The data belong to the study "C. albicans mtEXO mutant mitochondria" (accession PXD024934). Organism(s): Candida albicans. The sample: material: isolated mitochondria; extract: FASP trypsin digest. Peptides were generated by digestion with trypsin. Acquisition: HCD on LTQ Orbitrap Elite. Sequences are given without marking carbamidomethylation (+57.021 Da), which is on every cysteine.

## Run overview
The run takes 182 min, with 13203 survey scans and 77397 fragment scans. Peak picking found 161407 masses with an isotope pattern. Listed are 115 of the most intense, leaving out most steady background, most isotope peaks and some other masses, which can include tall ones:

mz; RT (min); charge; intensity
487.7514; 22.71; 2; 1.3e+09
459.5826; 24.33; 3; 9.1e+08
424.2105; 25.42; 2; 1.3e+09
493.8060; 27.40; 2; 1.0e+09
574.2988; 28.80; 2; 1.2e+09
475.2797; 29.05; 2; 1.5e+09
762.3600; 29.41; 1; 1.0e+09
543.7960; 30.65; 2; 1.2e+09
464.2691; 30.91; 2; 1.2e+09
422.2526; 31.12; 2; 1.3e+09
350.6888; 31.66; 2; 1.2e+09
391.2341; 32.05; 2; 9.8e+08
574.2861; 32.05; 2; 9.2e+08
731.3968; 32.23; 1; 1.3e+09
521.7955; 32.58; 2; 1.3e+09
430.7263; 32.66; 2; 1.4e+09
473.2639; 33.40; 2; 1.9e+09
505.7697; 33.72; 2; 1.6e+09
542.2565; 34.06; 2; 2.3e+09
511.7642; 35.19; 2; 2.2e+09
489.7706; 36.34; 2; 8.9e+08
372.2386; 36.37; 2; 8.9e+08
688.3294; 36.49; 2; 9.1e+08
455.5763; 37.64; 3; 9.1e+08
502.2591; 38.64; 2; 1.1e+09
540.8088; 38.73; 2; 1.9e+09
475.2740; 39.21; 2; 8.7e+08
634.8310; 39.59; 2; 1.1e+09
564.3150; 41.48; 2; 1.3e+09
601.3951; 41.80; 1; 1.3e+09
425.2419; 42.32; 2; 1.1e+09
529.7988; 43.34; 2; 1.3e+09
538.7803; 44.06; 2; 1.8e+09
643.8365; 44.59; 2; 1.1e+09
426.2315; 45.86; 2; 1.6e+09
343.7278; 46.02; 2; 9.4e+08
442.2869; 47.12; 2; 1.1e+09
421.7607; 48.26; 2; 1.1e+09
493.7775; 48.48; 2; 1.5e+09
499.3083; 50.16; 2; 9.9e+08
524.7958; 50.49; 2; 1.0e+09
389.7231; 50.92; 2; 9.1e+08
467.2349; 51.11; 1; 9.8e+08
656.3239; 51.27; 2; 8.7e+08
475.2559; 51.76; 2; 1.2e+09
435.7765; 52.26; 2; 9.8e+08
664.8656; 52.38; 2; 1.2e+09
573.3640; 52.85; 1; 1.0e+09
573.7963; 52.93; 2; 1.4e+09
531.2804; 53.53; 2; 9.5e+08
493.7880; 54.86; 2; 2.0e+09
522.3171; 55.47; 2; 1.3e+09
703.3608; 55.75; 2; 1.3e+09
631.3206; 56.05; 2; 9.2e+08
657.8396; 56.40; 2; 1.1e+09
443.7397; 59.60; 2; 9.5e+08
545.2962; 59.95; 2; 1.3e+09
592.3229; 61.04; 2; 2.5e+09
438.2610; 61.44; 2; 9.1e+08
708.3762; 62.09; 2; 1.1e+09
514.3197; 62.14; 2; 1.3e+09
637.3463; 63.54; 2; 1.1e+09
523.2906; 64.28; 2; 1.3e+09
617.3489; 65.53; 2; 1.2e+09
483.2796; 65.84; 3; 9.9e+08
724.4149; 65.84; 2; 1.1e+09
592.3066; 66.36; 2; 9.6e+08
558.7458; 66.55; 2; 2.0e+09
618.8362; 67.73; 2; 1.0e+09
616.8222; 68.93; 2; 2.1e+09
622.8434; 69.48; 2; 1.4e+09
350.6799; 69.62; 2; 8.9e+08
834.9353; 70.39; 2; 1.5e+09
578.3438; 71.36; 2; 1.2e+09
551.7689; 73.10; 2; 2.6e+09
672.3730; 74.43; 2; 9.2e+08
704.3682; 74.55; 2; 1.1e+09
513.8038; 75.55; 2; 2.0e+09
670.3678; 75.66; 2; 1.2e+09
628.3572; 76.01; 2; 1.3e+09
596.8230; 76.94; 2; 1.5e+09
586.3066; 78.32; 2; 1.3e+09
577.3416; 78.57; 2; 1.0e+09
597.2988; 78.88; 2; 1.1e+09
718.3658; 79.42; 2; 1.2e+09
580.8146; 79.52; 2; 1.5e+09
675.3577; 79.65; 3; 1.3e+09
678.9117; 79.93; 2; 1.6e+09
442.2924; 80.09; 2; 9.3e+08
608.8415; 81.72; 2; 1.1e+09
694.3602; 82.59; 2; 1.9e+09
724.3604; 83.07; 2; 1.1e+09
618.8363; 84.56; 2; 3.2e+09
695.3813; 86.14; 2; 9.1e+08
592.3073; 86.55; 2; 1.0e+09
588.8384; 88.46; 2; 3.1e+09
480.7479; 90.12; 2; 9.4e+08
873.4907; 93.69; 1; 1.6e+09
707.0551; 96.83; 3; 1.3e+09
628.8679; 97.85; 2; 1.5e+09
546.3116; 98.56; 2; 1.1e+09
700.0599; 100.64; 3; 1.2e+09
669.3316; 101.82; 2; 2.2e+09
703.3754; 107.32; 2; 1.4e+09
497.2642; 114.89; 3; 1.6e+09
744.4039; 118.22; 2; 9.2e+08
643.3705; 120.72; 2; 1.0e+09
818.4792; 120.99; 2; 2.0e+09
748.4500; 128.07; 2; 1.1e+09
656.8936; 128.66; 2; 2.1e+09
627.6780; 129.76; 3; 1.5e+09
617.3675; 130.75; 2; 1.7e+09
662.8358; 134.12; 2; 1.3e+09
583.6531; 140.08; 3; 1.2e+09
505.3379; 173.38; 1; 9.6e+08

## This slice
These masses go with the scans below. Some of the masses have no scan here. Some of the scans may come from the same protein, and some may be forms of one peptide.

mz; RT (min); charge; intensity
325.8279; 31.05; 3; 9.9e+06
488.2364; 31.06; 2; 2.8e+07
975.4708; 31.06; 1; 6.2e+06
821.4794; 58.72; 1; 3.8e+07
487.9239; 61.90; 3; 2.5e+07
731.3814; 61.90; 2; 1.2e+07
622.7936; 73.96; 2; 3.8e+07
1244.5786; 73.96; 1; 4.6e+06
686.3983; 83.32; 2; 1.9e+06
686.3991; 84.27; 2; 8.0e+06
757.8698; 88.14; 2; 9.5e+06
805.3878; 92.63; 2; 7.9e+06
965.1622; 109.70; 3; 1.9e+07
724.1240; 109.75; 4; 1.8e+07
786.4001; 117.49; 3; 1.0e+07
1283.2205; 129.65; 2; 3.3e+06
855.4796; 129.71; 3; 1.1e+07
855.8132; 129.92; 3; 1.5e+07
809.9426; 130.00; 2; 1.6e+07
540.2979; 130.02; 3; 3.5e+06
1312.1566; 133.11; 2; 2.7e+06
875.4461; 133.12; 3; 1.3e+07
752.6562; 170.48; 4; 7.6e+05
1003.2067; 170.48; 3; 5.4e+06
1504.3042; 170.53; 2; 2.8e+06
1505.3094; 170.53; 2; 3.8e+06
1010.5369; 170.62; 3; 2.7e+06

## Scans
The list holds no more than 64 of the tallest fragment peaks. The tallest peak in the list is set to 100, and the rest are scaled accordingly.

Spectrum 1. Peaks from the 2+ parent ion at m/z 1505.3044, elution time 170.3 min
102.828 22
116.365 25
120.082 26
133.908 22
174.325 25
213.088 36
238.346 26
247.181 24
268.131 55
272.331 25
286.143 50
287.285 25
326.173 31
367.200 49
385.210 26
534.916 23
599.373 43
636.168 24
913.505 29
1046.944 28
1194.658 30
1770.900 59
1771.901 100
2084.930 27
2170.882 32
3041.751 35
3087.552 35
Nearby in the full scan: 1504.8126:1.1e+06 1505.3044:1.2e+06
Match: SPTVPDLSLVDLPGYIQ[+0.9840]VEAADQPIELK isolated at M+1 (50%); or SPTVPDLSLVDLPGYIQVEAADQPIELK isolated at M+2 (5%); or none of these (45%)
Protein: dynamin GTPase (MGM1, Q5AFB7), if the peptide is right
Annotated peaks for the first candidate: 213.088: internal PD, 268.131: b3-H2O, 286.143: b3, 326.173: internal PDL, 367.200: b4-H2O, 385.210: b4, 599.373: y5, 913.505: y8, 1194.658: y11-H2O, 1771.901: y16

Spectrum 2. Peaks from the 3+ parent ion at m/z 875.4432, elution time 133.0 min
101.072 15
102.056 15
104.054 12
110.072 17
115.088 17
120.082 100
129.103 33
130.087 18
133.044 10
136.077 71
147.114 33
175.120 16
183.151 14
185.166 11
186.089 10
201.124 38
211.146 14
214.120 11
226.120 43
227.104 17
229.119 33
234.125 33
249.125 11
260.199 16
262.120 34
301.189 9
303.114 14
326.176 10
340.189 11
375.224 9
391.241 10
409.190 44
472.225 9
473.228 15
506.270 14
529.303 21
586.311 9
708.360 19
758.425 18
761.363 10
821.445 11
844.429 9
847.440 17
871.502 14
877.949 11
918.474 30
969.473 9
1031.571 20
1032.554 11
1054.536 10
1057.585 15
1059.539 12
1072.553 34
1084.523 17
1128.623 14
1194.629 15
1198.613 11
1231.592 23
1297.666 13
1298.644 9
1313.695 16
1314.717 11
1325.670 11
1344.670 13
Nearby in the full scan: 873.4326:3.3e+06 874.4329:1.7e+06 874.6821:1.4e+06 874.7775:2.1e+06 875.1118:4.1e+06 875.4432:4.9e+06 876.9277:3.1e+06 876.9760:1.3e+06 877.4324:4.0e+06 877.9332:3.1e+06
Match: VEFNDRPLTPQMYLANNIDMLK isolated at M+2 (85%); or VEFNDRPLTPQ[+0.9840]MYLANNIDMLK isolated at M+1 (10%)
Protein: dynamin GTPase (MGM1, Q5AFB7)
Annotated peaks for the first candidate: 101.072: Q immonium, 102.056: E immonium, 104.054: M immonium, 120.082: F immonium, 129.103: y1-H2O, 130.087: y1-NH3, 136.077: Y immonium, 147.114: y1, 183.151: internal PL-CO, 186.089: internal AN, 201.124: a2, 211.146: internal PL, 226.120: internal PQ, 229.119: b2, 234.125: internal FN-CO, 260.199: y2, 262.120: internal FN, 391.241: y3, 472.225: b4-H2O, 506.270: y4, 761.363: b6, 847.440: y7, 918.474: y8, 1031.571: y9, 1054.536: b9-H2O, 1072.553: b9, 1194.629: y10, 1297.666: b11, 1325.670: y11

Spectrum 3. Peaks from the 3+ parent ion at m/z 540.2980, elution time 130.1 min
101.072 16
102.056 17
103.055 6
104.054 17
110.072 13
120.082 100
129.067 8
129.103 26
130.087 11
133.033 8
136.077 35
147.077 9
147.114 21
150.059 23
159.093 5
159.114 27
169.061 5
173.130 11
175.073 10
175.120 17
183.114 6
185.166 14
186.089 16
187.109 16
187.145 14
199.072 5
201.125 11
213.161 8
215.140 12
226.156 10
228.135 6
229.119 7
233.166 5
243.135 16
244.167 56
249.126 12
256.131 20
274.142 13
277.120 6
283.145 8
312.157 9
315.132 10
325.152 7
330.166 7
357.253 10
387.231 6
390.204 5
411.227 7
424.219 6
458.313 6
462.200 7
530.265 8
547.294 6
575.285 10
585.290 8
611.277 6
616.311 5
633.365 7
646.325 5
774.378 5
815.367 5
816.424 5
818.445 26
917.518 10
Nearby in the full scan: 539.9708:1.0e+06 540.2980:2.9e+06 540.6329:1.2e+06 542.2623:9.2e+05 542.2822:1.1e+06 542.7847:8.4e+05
Match: SSVLESVVGQEFLPK (99%)
Protein: dynamin GTPase (MGM1, Q5AFB7)
Annotated peaks: 101.072: Q immonium, 102.056: E immonium, 120.082: F immonium, 129.103: y1-H2O, 130.087: y1-NH3, 147.077: a2, 147.114: y1, 175.073: b2, 226.156: y2-H2O, 244.167: y2, 256.131: b3-H2O, 274.142: b3, 312.157: internal LES-H2O, 315.132: internal GQE, 330.166: internal LES, 357.253: y3, 387.231: b4, 390.204: internal EFL, 462.200: internal GQEF, 585.290: b6-H2O, 633.365: y5, 818.445: y7, 917.518: y8

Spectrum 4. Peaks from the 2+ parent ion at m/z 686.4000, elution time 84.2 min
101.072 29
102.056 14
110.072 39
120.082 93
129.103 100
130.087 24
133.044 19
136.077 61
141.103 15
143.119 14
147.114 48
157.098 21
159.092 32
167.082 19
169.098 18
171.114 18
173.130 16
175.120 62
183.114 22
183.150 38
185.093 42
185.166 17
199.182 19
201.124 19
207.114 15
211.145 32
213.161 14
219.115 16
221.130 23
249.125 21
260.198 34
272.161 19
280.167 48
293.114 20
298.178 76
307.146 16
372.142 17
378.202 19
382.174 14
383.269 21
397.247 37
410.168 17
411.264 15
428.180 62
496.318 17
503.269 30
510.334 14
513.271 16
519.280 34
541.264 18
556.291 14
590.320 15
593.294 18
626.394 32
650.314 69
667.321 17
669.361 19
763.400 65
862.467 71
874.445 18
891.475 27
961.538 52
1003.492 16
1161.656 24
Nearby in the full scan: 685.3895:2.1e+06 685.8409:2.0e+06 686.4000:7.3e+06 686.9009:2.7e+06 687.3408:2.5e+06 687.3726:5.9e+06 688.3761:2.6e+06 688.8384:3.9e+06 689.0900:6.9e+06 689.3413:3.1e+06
Match: LPSIVVIGSQSSGK (99%)
Protein: dynamin GTPase (MGM1, Q5AFB7)
Annotated peaks: 101.072: Q immonium, 129.103: y1-H2O, 130.087: y1-NH3, 147.114: y1, 183.150: a2, 211.145: b2, 280.167: b3-H2O, 298.178: b3, 378.202: y4, 383.269: a4, 397.247: internal PSIV, 411.264: b4, 496.318: internal PSIVV, 510.334: b5, 593.294: y6, 650.314: y7, 763.400: y8, 862.467: y9, 961.538: y10, 1161.656: y12

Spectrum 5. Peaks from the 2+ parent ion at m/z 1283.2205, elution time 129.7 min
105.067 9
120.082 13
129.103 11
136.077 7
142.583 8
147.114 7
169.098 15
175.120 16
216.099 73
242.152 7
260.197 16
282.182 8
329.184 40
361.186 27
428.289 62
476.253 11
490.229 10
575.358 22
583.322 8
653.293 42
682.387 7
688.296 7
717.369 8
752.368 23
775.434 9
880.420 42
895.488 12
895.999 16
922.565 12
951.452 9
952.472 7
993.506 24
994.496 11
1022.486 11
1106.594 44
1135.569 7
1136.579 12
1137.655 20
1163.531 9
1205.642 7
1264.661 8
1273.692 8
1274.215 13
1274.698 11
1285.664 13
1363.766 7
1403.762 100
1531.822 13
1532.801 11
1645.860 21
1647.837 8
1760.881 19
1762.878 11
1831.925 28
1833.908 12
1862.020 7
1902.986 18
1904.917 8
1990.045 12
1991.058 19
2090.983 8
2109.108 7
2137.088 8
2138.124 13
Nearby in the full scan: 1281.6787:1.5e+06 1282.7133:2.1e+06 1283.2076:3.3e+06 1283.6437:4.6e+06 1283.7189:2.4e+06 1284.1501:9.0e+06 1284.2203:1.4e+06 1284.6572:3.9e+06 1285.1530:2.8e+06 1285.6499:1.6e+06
Match: RPIELTLVNTPEAAANVAEFPALK isolated at M+1 (60%); or RPIELTLVNTPEAAAN[+0.9840]VAEFPALK (10%); or none of these (30%)
Protein: dynamin GTPase (MGM1, Q5AFB7), if the peptide is right
Annotated peaks for the first candidate: 120.082: F immonium, 129.103: y1-H2O, 147.114: y1, 260.197: y2, 282.182: internal PAL, 428.289: y4, 575.358: y5, 682.387: b12++, 775.434: y7, 895.488: b17++, 922.565: b8, 1137.655: b10, 1273.692: precursor-H2O++, 1274.215: precursor-NH3++, 1363.766: b12, 1990.045: b19, 1991.058: b19 isotope, 2137.088: b20

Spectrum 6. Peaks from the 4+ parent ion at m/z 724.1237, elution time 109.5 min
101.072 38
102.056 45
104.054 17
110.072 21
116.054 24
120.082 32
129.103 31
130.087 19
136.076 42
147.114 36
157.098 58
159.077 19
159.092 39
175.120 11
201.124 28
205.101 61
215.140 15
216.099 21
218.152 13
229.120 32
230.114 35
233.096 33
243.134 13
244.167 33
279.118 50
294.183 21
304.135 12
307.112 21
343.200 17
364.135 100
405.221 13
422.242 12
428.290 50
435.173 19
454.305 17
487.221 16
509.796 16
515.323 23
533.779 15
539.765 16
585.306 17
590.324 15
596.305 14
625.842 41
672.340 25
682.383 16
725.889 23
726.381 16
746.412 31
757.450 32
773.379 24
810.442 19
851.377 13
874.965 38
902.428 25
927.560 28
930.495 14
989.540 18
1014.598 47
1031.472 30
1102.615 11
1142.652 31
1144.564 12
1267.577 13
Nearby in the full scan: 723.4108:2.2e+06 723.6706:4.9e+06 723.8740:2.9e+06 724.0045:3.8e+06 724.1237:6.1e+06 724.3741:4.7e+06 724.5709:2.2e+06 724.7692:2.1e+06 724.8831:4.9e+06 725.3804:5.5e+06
Match: TMAASLRPTHLAIQQELEETSYQFK isolated at M+1 (99%)
Protein: dynamin GTPase (MGM1, Q5AFB7)
Annotated peaks: 101.072: Q immonium, 102.056: E immonium, 104.054: M immonium, 110.072: H immonium, 120.082: F immonium, 129.103: y1-H2O, 130.087: y1-NH3, 136.076: Y immonium, 147.114: y1, 205.101: a2, 230.114: internal AAS, 233.096: b2, 294.183: y2, 304.135: b3, 343.200: internal AASL, 422.242: y3, 533.779: b10++, 585.306: y4, 590.324: b11++, 625.842: b12++, 672.340: y5, 682.383: b13++, 746.412: b14++, 810.442: b15++, 874.965: b16++, 902.428: y7, 1031.472: y8, 1144.564: y9

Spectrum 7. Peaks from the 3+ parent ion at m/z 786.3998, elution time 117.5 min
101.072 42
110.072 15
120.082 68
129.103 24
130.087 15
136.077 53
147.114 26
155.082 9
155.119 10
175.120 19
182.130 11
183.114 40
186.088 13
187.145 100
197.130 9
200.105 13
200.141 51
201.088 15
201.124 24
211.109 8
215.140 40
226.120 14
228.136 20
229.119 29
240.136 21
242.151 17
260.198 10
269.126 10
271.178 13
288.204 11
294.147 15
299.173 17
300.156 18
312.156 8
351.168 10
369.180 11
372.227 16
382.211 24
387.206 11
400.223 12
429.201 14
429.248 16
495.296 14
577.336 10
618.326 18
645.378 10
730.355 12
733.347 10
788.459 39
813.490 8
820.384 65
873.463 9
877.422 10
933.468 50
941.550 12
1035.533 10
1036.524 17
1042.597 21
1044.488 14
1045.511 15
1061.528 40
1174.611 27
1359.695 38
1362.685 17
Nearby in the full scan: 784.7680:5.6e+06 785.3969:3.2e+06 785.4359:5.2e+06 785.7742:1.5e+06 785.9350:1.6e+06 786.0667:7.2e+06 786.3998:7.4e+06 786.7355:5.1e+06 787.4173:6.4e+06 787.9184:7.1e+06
Match: QVTGYQAFVAQQNFEHTFLK isolated at M+1 (90%)
Protein: dynamin GTPase (MGM1, Q5AFB7)
Annotated peaks: 101.072: a1, 110.072: H immonium, 120.082: F immonium, 129.103: y1-H2O, 130.087: y1-NH3, 136.077: Y immonium, 147.114: y1, 200.141: a2, 211.109: b2-NH3, 228.136: b2, 260.198: y2, 299.173: internal VAQ, 312.156: b3-NH3, 369.180: b4-NH3, 645.378: y5, 730.355: b7-H2O, 877.422: b8-H2O, 1035.533: y8, 1362.685: y11

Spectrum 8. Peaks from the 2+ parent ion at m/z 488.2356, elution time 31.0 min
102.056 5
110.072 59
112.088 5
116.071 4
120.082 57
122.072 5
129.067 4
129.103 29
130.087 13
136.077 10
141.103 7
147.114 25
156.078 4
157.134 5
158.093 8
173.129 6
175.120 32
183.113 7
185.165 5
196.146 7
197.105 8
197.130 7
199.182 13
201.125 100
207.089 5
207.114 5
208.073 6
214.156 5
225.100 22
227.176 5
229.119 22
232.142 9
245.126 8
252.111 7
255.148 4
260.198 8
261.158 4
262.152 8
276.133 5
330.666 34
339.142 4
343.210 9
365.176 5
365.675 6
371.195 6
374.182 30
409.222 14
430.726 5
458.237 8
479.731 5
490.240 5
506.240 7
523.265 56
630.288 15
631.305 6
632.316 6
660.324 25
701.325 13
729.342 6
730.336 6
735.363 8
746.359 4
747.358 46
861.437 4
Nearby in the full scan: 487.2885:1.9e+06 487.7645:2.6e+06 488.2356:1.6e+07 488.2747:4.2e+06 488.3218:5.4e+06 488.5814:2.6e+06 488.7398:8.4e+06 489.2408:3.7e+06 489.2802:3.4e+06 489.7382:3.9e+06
Match: DLSHNFSR (90%)
Protein: dynamin GTPase (MGM1, Q5AFB7)
Annotated peaks: 110.072: H immonium, 112.088: R-NH3 immonium, 120.082: F immonium, 158.093: y1-NH3, 175.120: y1, 197.105: internal SH-CO, 201.125: a2, 207.089: internal SH-H2O, 225.100: internal SH, 229.119: b2, 245.126: y2-NH3, 252.111: internal HN, 262.152: y2, 330.666: y5++, 339.142: internal SHN, 365.176: y6-H2O++, 374.182: y6++, 409.222: y3, 430.726: y7++, 506.240: y4-NH3, 523.265: y4, 660.324: y5, 729.342: y6-H2O, 730.336: y6-NH3, 747.358: y6

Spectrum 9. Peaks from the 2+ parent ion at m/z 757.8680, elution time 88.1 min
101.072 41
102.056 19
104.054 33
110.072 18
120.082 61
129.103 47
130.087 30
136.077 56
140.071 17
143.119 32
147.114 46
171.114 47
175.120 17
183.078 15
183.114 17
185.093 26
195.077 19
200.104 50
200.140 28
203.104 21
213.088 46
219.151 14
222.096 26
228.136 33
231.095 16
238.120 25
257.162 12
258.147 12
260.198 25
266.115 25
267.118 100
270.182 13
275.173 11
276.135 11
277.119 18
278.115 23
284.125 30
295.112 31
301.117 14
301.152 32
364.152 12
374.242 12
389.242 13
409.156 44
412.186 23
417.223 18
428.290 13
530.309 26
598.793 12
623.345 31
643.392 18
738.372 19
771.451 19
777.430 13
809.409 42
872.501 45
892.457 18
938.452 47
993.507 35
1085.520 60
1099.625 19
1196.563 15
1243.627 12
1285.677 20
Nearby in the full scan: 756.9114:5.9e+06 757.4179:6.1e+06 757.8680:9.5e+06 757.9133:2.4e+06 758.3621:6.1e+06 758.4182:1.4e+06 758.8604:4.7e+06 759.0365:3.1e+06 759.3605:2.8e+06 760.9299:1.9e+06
Match: MYNLTDFQQVQK (90%)
Protein: dynamin GTPase (MGM1, Q5AFB7)
Annotated peaks: 101.072: Q immonium, 104.054: M immonium, 120.082: F immonium, 129.103: y1-H2O, 130.087: y1-NH3, 136.077: Y immonium, 147.114: y1, 257.162: y2-H2O, 258.147: y2-NH3, 267.118: a2, 275.173: y2, 295.112: b2, 364.152: internal TDF, 374.242: y3, 409.156: b3, 777.430: y6, 892.457: y7, 993.507: y8
Probable co-eluting peptide: ETAQFEADSFELK, 2+, precursor 757.86. Ions: 260.198: y2, 389.242: y3, 623.345: y5, 738.372: y6, 809.409: y7, 938.452: y8, 1085.520: y9

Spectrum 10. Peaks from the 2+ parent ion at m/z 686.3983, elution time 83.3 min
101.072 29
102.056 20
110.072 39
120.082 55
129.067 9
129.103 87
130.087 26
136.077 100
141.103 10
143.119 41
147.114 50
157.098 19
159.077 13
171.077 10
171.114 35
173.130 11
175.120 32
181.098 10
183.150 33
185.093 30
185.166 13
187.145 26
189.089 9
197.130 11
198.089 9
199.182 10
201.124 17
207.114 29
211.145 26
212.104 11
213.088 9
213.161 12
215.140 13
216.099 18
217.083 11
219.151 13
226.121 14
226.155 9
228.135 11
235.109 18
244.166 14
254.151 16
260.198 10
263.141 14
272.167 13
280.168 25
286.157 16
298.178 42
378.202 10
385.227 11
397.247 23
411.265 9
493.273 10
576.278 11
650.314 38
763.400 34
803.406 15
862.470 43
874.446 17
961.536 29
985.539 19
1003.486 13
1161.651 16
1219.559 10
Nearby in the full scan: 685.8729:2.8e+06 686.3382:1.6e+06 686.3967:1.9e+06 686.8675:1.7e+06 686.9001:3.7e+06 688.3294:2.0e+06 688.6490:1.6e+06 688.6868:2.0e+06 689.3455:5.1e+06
Same precursor as scan 4. Recurring here: that scan's b4, y1, y4, y7, y8, y9, y10 and y12.
Match: LPSIVVIGSQSSGK (99%)
Protein: dynamin GTPase (MGM1, Q5AFB7)
Annotated peaks: 101.072: Q immonium, 129.103: y1-H2O, 130.087: y1-NH3, 147.114: y1, 183.150: a2, 211.145: b2, 280.168: b3-H2O, 298.178: b3, 378.202: y4, 397.247: internal PSIV, 411.265: b4, 650.314: y7, 763.400: y8, 862.470: y9, 961.536: y10, 1161.651: y12

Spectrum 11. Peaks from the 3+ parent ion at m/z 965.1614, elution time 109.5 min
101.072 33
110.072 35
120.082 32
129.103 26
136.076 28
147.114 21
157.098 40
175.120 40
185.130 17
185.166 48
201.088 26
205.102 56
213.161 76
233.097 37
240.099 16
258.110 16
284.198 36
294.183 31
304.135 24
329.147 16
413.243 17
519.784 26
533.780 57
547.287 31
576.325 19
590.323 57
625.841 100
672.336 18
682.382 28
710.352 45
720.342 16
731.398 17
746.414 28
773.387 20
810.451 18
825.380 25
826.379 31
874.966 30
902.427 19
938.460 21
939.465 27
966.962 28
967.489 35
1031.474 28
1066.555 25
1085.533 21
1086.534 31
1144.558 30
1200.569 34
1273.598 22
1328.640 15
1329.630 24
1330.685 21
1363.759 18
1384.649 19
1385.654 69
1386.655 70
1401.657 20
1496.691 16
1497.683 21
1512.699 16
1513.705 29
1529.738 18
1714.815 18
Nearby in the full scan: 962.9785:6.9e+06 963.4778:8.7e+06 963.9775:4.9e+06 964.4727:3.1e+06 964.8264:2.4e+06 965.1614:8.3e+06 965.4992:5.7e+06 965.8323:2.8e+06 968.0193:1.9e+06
Match: TMAASLRPTHLAIQQELEETSYQFK isolated at M+1 (99%)
Protein: dynamin GTPase (MGM1, Q5AFB7)
Annotated peaks: 101.072: Q immonium, 110.072: H immonium, 120.082: F immonium, 129.103: y1-H2O, 136.076: Y immonium, 147.114: y1, 185.130: internal LA, 205.102: a2, 233.097: b2, 240.099: internal QE-H2O, 258.110: internal QE, 294.183: y2, 304.135: b3, 533.780: b10++, 590.323: b11++, 625.841: b12++, 672.336: y5, 682.382: b13++, 731.398: b7, 746.414: b14++, 773.387: y6, 810.451: b15++, 874.966: b16++, 902.427: y7, 1031.474: y8, 1066.555: b10, 1144.558: y9, 1273.598: y10, 1330.685: y23++, 1363.759: b13, 1384.649: y11-NH3, 1385.654: y11-NH3 isotope, 1386.655: y11-NH3 2nd isotope, 1401.657: y11, 1512.699: y12-NH3, 1513.705: y12-NH3 isotope, 1529.738: y12

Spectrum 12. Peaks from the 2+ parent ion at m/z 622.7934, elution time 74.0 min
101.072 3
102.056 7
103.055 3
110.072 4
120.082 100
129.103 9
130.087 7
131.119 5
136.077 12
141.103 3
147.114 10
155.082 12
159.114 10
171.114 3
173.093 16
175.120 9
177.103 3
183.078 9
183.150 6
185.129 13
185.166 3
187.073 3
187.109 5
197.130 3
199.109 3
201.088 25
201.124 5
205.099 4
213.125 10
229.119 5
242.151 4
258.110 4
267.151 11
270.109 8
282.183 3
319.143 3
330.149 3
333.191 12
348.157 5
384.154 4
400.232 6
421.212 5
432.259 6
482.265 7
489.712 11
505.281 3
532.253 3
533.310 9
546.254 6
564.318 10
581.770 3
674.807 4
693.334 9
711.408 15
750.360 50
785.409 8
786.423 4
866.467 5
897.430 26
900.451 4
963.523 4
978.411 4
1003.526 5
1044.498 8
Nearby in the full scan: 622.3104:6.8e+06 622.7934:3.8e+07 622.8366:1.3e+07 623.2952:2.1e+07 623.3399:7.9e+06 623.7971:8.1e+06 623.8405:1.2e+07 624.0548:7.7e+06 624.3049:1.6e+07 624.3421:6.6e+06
Match: EAFFGCTVGTR (99%)
Protein: dynamin GTPase (MGM1, Q5AFB7)
Annotated peaks: 102.056: a1, 120.082: F immonium, 173.093: a2, 175.120: y1, 177.103: internal FG-CO, 183.078: b2-H2O, 201.088: b2, 201.124: internal TV, 205.099: internal FG, 330.149: b3-H2O, 333.191: y3, 348.157: b3, 432.259: y4, 533.310: y5, 693.334: y6, 750.360: y7, 897.430: y8, 1044.498: y9

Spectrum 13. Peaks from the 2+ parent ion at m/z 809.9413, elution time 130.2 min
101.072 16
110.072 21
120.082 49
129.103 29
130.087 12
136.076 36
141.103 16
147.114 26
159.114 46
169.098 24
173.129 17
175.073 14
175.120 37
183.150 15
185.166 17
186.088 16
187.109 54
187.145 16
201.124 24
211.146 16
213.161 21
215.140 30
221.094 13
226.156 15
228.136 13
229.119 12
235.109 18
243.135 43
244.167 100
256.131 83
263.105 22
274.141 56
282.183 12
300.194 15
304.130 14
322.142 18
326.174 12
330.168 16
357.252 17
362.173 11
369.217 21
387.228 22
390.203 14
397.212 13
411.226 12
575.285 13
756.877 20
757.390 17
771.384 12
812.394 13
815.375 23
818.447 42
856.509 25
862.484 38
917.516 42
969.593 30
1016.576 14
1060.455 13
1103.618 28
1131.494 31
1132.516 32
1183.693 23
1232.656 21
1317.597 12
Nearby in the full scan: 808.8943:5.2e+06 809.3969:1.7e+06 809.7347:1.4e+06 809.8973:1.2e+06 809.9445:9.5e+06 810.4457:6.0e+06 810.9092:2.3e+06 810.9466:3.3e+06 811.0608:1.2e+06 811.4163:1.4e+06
Same neutral mass as scan 3, at another charge and at about the same time. Shared peaks include scan 3's b2, b3, b4, y1, y2, y3, y7 and y8.
Match: SSVLESVVGQEFLPK (99%)
Protein: dynamin GTPase (MGM1, Q5AFB7)
Annotated peaks: 101.072: Q immonium, 120.082: F immonium, 129.103: y1-H2O, 130.087: y1-NH3, 147.114: y1, 175.073: b2, 226.156: y2-H2O, 244.167: y2, 256.131: b3-H2O, 274.141: b3, 330.168: internal LES, 357.252: y3, 369.217: b4-H2O, 387.228: b4, 390.203: internal EFL, 818.447: y7, 917.516: y8, 1016.576: y9, 1103.618: y10, 1232.656: y11
Probable co-eluting peptide: SVLSVANMGFFSSDR, 2+, precursor 808.90. Ions: 175.120: y1, 187.109: b2, 300.194: b3, 815.375: y7, 1060.455: y9, 1131.494: y10, 1317.597: y12

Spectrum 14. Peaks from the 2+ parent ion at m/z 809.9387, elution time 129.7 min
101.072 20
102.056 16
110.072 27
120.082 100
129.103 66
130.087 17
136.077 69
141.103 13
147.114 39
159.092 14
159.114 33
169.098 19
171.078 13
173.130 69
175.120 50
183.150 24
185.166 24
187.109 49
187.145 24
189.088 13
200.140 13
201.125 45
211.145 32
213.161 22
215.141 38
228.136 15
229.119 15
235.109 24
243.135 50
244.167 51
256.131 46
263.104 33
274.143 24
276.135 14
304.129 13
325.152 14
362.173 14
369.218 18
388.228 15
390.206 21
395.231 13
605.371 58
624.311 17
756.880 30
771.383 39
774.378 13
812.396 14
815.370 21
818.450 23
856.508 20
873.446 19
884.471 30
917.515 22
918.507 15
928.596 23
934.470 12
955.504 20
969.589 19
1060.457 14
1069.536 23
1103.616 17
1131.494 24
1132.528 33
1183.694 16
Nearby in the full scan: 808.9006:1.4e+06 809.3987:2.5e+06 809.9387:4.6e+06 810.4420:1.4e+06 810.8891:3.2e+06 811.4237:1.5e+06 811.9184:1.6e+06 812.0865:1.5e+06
Same precursor as scan 13. The peaks in common include scan 13's b3, y1, y2, y7, y8 and y10.
Match: SSVLESVVGQEFLPK (80%); or SVSLESVVGQEFLPK (10%)
Protein: dynamin GTPase (MGM1, Q5AFB7), if the peptide is right
Annotated peaks for the first candidate: 101.072: Q immonium, 102.056: E immonium, 120.082: F immonium, 129.103: y1-H2O, 130.087: y1-NH3, 147.114: y1, 244.167: y2, 256.131: b3-H2O, 274.143: b3, 369.218: b4-H2O, 390.206: internal EFL, 818.450: y7, 917.515: y8, 1103.616: y10
Probable co-eluting peptide: TSTDFNAIFTSFNR, 2+, precursor 810.89. Ions: 175.120: y1, 189.088: b2, 624.311: y5, 771.383: y6, 884.471: y7, 955.504: y8

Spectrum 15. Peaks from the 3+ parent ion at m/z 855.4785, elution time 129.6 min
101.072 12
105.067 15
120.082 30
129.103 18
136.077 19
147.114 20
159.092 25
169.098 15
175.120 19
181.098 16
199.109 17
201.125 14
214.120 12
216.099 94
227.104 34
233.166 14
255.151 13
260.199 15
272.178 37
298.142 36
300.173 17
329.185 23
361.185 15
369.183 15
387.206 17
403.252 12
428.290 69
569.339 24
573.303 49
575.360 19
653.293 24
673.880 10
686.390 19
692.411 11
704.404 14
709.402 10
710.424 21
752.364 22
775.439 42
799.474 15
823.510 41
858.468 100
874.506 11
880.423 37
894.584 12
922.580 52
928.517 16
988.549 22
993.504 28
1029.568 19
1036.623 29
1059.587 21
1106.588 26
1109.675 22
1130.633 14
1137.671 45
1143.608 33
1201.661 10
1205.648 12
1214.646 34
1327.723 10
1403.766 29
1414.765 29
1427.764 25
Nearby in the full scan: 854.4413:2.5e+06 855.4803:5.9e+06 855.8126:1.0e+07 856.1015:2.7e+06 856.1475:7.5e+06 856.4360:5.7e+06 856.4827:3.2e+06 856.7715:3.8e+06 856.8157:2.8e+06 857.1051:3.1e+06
Match: RPIELTLVNTPEAAANVAEFPALK (99%)
Protein: dynamin GTPase (MGM1, Q5AFB7)
Annotated peaks: 120.082: F immonium, 129.103: y1-H2O, 147.114: y1, 175.120: b3-H2O++, 214.120: internal AAA, 260.199: y2, 298.142: internal PEA, 403.252: b7-H2O++, 428.290: y4, 569.339: b10++, 575.360: y5, 673.880: b12-NH3++, 686.390: y6-H2O, 692.411: b6-H2O, 704.404: y6, 710.424: b6, 775.439: y7, 823.510: b7, 874.506: y8, 894.584: a8, 922.580: b8, 988.549: y9, 1036.623: b9, 1059.587: y10, 1109.675: a10, 1130.633: y11, 1137.671: b10, 1201.661: y12, 1427.764: y14
Probable co-eluting peptide: SQIFSTAADNQPTVLIQVYEGER, 3+, precursor 856.10. Ions: 216.099: b2, 329.185: b3, 361.185: y3, 653.293: y5, 752.364: y6, 880.423: y7, 993.504: y8, 1106.588: y9, 1403.766: y12

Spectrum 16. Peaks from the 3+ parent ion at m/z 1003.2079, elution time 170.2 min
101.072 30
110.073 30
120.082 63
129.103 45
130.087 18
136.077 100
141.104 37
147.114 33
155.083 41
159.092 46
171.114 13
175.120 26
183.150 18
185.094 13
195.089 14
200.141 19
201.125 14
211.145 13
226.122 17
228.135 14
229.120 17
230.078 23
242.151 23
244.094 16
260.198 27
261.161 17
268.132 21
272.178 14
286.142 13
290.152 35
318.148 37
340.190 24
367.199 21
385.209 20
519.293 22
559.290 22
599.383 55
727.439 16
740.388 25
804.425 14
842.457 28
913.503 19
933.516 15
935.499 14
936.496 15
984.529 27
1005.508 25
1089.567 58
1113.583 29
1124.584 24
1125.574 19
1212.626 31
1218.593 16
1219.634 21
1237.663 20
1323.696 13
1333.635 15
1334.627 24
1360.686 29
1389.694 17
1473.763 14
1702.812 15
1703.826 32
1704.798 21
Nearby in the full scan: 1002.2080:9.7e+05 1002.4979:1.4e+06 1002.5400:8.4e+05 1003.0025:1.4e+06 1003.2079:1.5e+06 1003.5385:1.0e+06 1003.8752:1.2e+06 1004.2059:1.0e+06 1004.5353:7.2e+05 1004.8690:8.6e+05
Match: SPTVPDLSLVDLPGYIQVEAADQPIELK (99%)
Protein: dynamin GTPase (MGM1, Q5AFB7)
Annotated peaks: 101.072: Q immonium, 129.103: y1-H2O, 130.087: y1-NH3, 136.077: Y immonium, 147.114: y1, 185.094: b2, 260.198: y2, 268.132: b3-H2O, 286.142: b3, 318.148: internal PGY, 340.190: internal PIE, 367.199: b4-H2O, 385.209: b4, 559.290: internal PGYIQ, 599.383: y5, 727.439: y6, 842.457: y7, 913.503: y8, 933.516: y17-H2O++, 984.529: y9, 1113.583: y10, 1124.584: b11, 1237.663: b12, 1323.696: y12-NH3

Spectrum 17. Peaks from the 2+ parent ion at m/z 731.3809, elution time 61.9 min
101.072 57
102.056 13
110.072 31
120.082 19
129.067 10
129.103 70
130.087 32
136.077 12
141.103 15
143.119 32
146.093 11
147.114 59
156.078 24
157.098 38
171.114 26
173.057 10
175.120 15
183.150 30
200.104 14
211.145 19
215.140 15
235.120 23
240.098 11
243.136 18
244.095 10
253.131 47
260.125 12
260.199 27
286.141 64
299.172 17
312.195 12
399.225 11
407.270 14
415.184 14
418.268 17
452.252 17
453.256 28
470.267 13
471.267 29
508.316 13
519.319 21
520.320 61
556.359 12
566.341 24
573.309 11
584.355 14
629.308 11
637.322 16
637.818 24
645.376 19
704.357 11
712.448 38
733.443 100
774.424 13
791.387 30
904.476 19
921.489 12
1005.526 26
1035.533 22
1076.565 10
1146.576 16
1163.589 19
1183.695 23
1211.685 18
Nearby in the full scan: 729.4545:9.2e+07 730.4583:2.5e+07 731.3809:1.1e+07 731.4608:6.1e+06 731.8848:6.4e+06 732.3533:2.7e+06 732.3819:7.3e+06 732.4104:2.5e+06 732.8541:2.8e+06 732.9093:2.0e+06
Match: VAQQNFEHTFLK (99%)
Protein: dynamin GTPase (MGM1, Q5AFB7)
Annotated peaks: 101.072: Q immonium, 102.056: E immonium, 110.072: H immonium, 120.082: F immonium, 129.103: y1-H2O, 130.087: y1-NH3, 143.119: a2, 147.114: y1, 171.114: b2, 260.199: y2, 299.172: b3, 407.270: y3, 508.316: y4, 637.322: y10-H2O++, 637.818: y10-NH3++, 645.376: y5, 774.424: y6, 921.489: y7, 1035.533: y8, 1146.576: y9-NH3, 1163.589: y9

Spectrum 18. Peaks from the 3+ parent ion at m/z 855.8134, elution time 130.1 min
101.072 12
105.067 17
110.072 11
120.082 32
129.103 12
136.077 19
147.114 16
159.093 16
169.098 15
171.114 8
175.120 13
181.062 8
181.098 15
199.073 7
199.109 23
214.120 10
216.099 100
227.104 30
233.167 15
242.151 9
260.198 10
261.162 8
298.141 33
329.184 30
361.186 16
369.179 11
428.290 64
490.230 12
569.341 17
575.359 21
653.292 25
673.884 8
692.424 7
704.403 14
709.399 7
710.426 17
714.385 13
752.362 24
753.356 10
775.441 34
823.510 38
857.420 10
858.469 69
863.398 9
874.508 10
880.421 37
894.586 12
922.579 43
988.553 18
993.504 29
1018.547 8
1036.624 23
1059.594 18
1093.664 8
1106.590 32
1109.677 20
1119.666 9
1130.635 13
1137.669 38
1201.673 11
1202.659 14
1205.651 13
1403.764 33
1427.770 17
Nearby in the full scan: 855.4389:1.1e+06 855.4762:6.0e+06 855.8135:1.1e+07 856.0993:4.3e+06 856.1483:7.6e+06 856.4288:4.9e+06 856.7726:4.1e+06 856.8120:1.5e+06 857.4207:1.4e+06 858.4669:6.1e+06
Match: RPIELTLVNTPEAAANVAEFPALK isolated at M+1 (99%)
Protein: dynamin GTPase (MGM1, Q5AFB7)
Annotated peaks: 120.082: F immonium, 129.103: y1-H2O, 147.114: y1, 175.120: b3-H2O++, 214.120: internal AAA, 260.198: y2, 298.141: internal PEA, 369.179: internal PEAA, 428.290: y4, 569.341: b10++, 575.359: y5, 704.403: y6, 709.399: b13-NH3++, 710.426: b6, 714.385: y14++, 775.441: y7, 823.510: b7, 874.508: y8, 894.586: a8, 922.579: b8, 988.553: y9, 1036.624: b9, 1059.594: y10, 1109.677: a10, 1119.666: b10-H2O, 1130.635: y11, 1137.669: b10, 1201.673: y12, 1427.770: y14

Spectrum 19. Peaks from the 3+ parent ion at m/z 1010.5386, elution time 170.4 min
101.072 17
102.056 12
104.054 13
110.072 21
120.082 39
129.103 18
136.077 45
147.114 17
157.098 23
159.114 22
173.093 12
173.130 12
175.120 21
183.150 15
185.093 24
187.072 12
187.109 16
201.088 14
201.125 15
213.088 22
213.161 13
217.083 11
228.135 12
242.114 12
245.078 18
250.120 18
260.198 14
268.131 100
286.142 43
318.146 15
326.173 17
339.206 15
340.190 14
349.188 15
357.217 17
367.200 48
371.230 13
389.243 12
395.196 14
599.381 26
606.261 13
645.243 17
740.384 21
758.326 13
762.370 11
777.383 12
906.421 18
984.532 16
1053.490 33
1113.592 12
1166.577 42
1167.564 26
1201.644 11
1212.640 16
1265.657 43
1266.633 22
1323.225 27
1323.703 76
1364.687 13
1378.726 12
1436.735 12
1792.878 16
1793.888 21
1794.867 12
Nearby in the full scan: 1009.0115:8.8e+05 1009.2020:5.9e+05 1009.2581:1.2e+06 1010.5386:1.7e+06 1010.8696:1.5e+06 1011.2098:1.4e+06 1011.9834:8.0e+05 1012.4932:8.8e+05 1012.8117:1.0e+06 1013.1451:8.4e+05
Match: SPTVPDLSLVDLPGYIQVEAADQPIELK with a sodium ion in place of a proton (+21.982 Da) (unlocalised) (40%); or none of these (60%)
Protein: dynamin GTPase (MGM1, Q5AFB7), if the peptide is right
Annotated peaks: 101.072: Q immonium, 102.056: E immonium, 129.103: y1-H2O, 136.077: Y immonium, 147.114: y1, 157.098: a2, 173.093: internal EA-CO, 173.130: internal TV-CO, 185.093: b2, 187.072: internal AD, 201.088: internal EA, 201.125: internal TV, 213.088: internal PD, 213.161: internal LV, 228.135: internal QV, 260.198: y2, 268.131: b3-H2O, 286.142: b3, 318.146: internal PGY, 326.173: internal PDL, 339.206: internal QPI, 340.190: internal PIE, 367.200: b4-H2O, 371.230: y3-H2O, 389.243: y3, 599.381: y5, 984.532: y9, 1113.592: y10, 1265.657: y23-H2O++, 1323.703: y12-NH3

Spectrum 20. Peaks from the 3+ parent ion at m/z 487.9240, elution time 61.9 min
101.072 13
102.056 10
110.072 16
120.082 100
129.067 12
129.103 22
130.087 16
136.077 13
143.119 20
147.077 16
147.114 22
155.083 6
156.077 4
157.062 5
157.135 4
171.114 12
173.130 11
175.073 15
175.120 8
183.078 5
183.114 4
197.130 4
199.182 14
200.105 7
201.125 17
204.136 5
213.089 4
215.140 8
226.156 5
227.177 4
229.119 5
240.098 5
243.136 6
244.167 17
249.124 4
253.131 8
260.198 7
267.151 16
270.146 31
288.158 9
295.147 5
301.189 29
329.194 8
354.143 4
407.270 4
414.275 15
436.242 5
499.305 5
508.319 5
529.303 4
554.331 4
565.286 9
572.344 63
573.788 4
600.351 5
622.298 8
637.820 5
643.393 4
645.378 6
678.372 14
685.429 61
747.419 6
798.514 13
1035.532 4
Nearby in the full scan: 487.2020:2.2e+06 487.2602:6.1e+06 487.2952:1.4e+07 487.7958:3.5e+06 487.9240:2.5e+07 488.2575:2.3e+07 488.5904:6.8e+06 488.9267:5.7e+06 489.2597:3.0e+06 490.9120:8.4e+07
Same neutral mass as scan 17, at another charge and at about the same time. Shared peaks include that scan's b2, y1, y2, y3, y4, y5 and y8.
Match: VAQQNFEHTFLK (95%)
Protein: dynamin GTPase (MGM1, Q5AFB7)
Annotated peaks: 101.072: Q immonium, 102.056: E immonium, 110.072: H immonium, 120.082: F immonium, 129.103: y1-H2O, 130.087: y1-NH3, 143.119: a2, 147.114: y1, 171.114: b2, 204.136: y3++, 260.198: y2, 407.270: y3, 508.319: y4, 573.788: y9-NH3++, 637.820: y10-NH3++, 645.378: y5, 1035.532: y8

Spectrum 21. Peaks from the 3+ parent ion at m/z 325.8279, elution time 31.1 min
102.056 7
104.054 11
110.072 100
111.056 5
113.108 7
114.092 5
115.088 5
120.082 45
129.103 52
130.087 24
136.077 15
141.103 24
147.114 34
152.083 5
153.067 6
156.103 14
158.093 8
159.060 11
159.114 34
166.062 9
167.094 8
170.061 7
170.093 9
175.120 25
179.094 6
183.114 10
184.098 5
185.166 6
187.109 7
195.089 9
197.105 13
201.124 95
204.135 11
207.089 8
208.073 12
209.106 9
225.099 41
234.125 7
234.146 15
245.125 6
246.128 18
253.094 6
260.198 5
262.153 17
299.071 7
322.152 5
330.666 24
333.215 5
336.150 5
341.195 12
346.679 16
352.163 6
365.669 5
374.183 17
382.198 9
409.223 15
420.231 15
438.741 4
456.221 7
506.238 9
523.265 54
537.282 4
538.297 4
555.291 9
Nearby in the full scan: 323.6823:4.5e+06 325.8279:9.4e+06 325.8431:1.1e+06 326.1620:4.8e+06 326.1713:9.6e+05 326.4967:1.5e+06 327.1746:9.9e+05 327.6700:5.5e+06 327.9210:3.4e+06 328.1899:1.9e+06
The same neutral mass as scan 8, at another charge and at about the same time. Recurring here: scan 8's y1, y2, y3, y4, y5++ and y6++.
Match: DLSHNFSR (99%)
Protein: dynamin GTPase (MGM1, Q5AFB7)
Annotated peaks: 110.072: H immonium, 120.082: F immonium, 158.093: y1-NH3, 175.120: y1, 197.105: internal SH-CO, 201.124: a2, 207.089: internal SH-H2O, 225.099: internal SH, 245.125: y2-NH3, 262.153: y2, 322.152: y5-NH3++, 330.666: y5++, 365.669: y6-NH3++, 374.183: y6++, 409.223: y3, 506.238: y4-NH3, 523.265: y4

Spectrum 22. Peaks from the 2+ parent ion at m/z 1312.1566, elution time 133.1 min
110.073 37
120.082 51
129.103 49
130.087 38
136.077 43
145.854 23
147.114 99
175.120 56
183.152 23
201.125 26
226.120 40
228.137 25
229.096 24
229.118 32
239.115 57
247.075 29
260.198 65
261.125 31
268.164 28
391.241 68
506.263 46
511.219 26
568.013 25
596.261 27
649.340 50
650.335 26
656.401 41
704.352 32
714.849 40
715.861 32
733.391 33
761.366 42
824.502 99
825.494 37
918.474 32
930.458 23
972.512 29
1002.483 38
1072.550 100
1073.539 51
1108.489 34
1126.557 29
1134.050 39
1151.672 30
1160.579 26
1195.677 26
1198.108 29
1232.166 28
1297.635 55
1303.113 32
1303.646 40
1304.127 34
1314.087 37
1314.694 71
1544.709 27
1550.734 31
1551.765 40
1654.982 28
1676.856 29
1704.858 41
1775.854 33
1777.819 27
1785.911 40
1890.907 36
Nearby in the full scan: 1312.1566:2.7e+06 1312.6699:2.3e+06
Match: VEFNDRPLTPQMYLAN[+0.9840]NIDMLK (95%)
Protein: dynamin GTPase (MGM1, Q5AFB7)
Annotated peaks: 120.082: F immonium, 129.103: y1-H2O, 130.087: y1-NH3, 136.077: Y immonium, 147.114: y1, 201.125: a2, 229.118: b2, 260.198: y2, 391.241: y3, 506.263: y4, 649.340: b11++, 704.352: internal PQMYLA, 714.849: b12++, 733.391: y6, 761.366: b6, 1072.550: b9, 1198.108: y20++, 1297.635: b11, 1303.646: precursor-NH3++, 1551.765: y13, 1676.856: a14, 1704.858: b14, 1775.854: b15, 1890.907: b16

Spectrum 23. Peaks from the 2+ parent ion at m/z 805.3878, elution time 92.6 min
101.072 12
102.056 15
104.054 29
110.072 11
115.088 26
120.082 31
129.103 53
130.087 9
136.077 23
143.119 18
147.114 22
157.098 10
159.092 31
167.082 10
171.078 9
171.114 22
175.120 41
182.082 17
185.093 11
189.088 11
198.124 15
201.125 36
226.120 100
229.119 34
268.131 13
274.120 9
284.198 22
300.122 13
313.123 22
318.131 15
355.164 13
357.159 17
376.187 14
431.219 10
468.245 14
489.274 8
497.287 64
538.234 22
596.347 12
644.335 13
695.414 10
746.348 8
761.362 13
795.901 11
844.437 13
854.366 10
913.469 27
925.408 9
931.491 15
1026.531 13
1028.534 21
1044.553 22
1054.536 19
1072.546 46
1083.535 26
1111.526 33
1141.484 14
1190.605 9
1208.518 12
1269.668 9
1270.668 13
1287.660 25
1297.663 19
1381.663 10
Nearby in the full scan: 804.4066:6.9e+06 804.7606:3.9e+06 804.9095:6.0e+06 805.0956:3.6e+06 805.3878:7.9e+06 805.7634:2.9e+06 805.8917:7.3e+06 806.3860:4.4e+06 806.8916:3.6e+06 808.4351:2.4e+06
Against scan 22, this peptide measures about 1013.54 Da lighter. The peaks in common include scan 22's b2, b6, b9 and b11. Shifted by that mass: that scan's y13 to 538.234 (y4 here).
Match: VEFNDRPLTPQMY (99%)
Protein: dynamin GTPase (MGM1, Q5AFB7)
Annotated peaks: 101.072: Q immonium, 102.056: E immonium, 104.054: M immonium, 120.082: F immonium, 136.077: Y immonium, 182.082: y1, 201.125: a2, 229.119: b2, 313.123: y2, 357.159: internal PQM, 376.187: b3, 538.234: y4, 761.362: b6, 1044.553: a9, 1054.536: b9-H2O, 1072.546: b9, 1269.668: a11, 1270.668: a11 isotope, 1297.663: b11, 1381.663: y11

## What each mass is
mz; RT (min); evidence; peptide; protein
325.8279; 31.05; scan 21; DLSHNFSR; MGM1
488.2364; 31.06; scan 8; DLSHNFSR; MGM1
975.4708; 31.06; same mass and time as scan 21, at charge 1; DLSHNFSR; MGM1
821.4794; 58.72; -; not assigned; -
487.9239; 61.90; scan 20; VAQQNFEHTFLK; MGM1
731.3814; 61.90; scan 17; VAQQNFEHTFLK; MGM1
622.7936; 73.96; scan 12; EAFFGCTVGTR; MGM1
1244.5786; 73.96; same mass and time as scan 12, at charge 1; EAFFGCTVGTR; MGM1
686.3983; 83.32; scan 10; LPSIVVIGSQSSGK; MGM1
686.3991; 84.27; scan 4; LPSIVVIGSQSSGK; MGM1
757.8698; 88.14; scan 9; MYNLTDFQQVQK; MGM1
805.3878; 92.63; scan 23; VEFNDRPLTPQMY; MGM1
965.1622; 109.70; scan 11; TMAASLRPTHLAIQQELEETSYQFK isolated at M+1; MGM1
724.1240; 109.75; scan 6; TMAASLRPTHLAIQQELEETSYQFK isolated at M+1; MGM1
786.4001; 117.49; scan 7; QVTGYQAFVAQQNFEHTFLK isolated at M+1; MGM1
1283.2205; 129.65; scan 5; RPIELTLVNTPEAAANVAEFPALK isolated at M+1 (uncertain); MGM1, if the peptide is right
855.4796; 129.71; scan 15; RPIELTLVNTPEAAANVAEFPALK; MGM1
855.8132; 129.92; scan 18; RPIELTLVNTPEAAANVAEFPALK isolated at M+1; MGM1
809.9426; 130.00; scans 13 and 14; SSVLESVVGQEFLPK; MGM1
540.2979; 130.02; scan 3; SSVLESVVGQEFLPK; MGM1
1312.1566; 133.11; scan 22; VEFNDRPLTPQMYLAN[+0.9840]NIDMLK; MGM1
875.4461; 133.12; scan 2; VEFNDRPLTPQMYLANNIDMLK isolated at M+2; MGM1
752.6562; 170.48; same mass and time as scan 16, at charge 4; SPTVPDLSLVDLPGYIQVEAADQPIELK; MGM1
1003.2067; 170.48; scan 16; SPTVPDLSLVDLPGYIQVEAADQPIELK; MGM1
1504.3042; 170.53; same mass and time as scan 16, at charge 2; SPTVPDLSLVDLPGYIQVEAADQPIELK; MGM1
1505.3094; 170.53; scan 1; SPTVPDLSLVDLPGYIQ[+0.9840]VEAADQPIELK isolated at M+1 (uncertain); MGM1, if the peptide is right
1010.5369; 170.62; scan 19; SPTVPDLSLVDLPGYIQVEAADQPIELK with a sodium ion in place of a proton (+21.982 Da) (unlocalised) (only a guess); MGM1, if the peptide is right

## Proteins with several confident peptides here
- Scans 2, 3, 4, 6, 7, 8, 9, 10, 11, 12, 13, 15, 16, 17, 18, 20, 21, 22 and 23: 12 peptides of dynamin GTPase (MGM1, Q5AFB7). These scans cover residues 220-248, 256-291, 317-344, 442-461, 465-475, 488-534 and 539-546 of its 897 residues. Scans 1, 5, 14 and 19 may belong here too.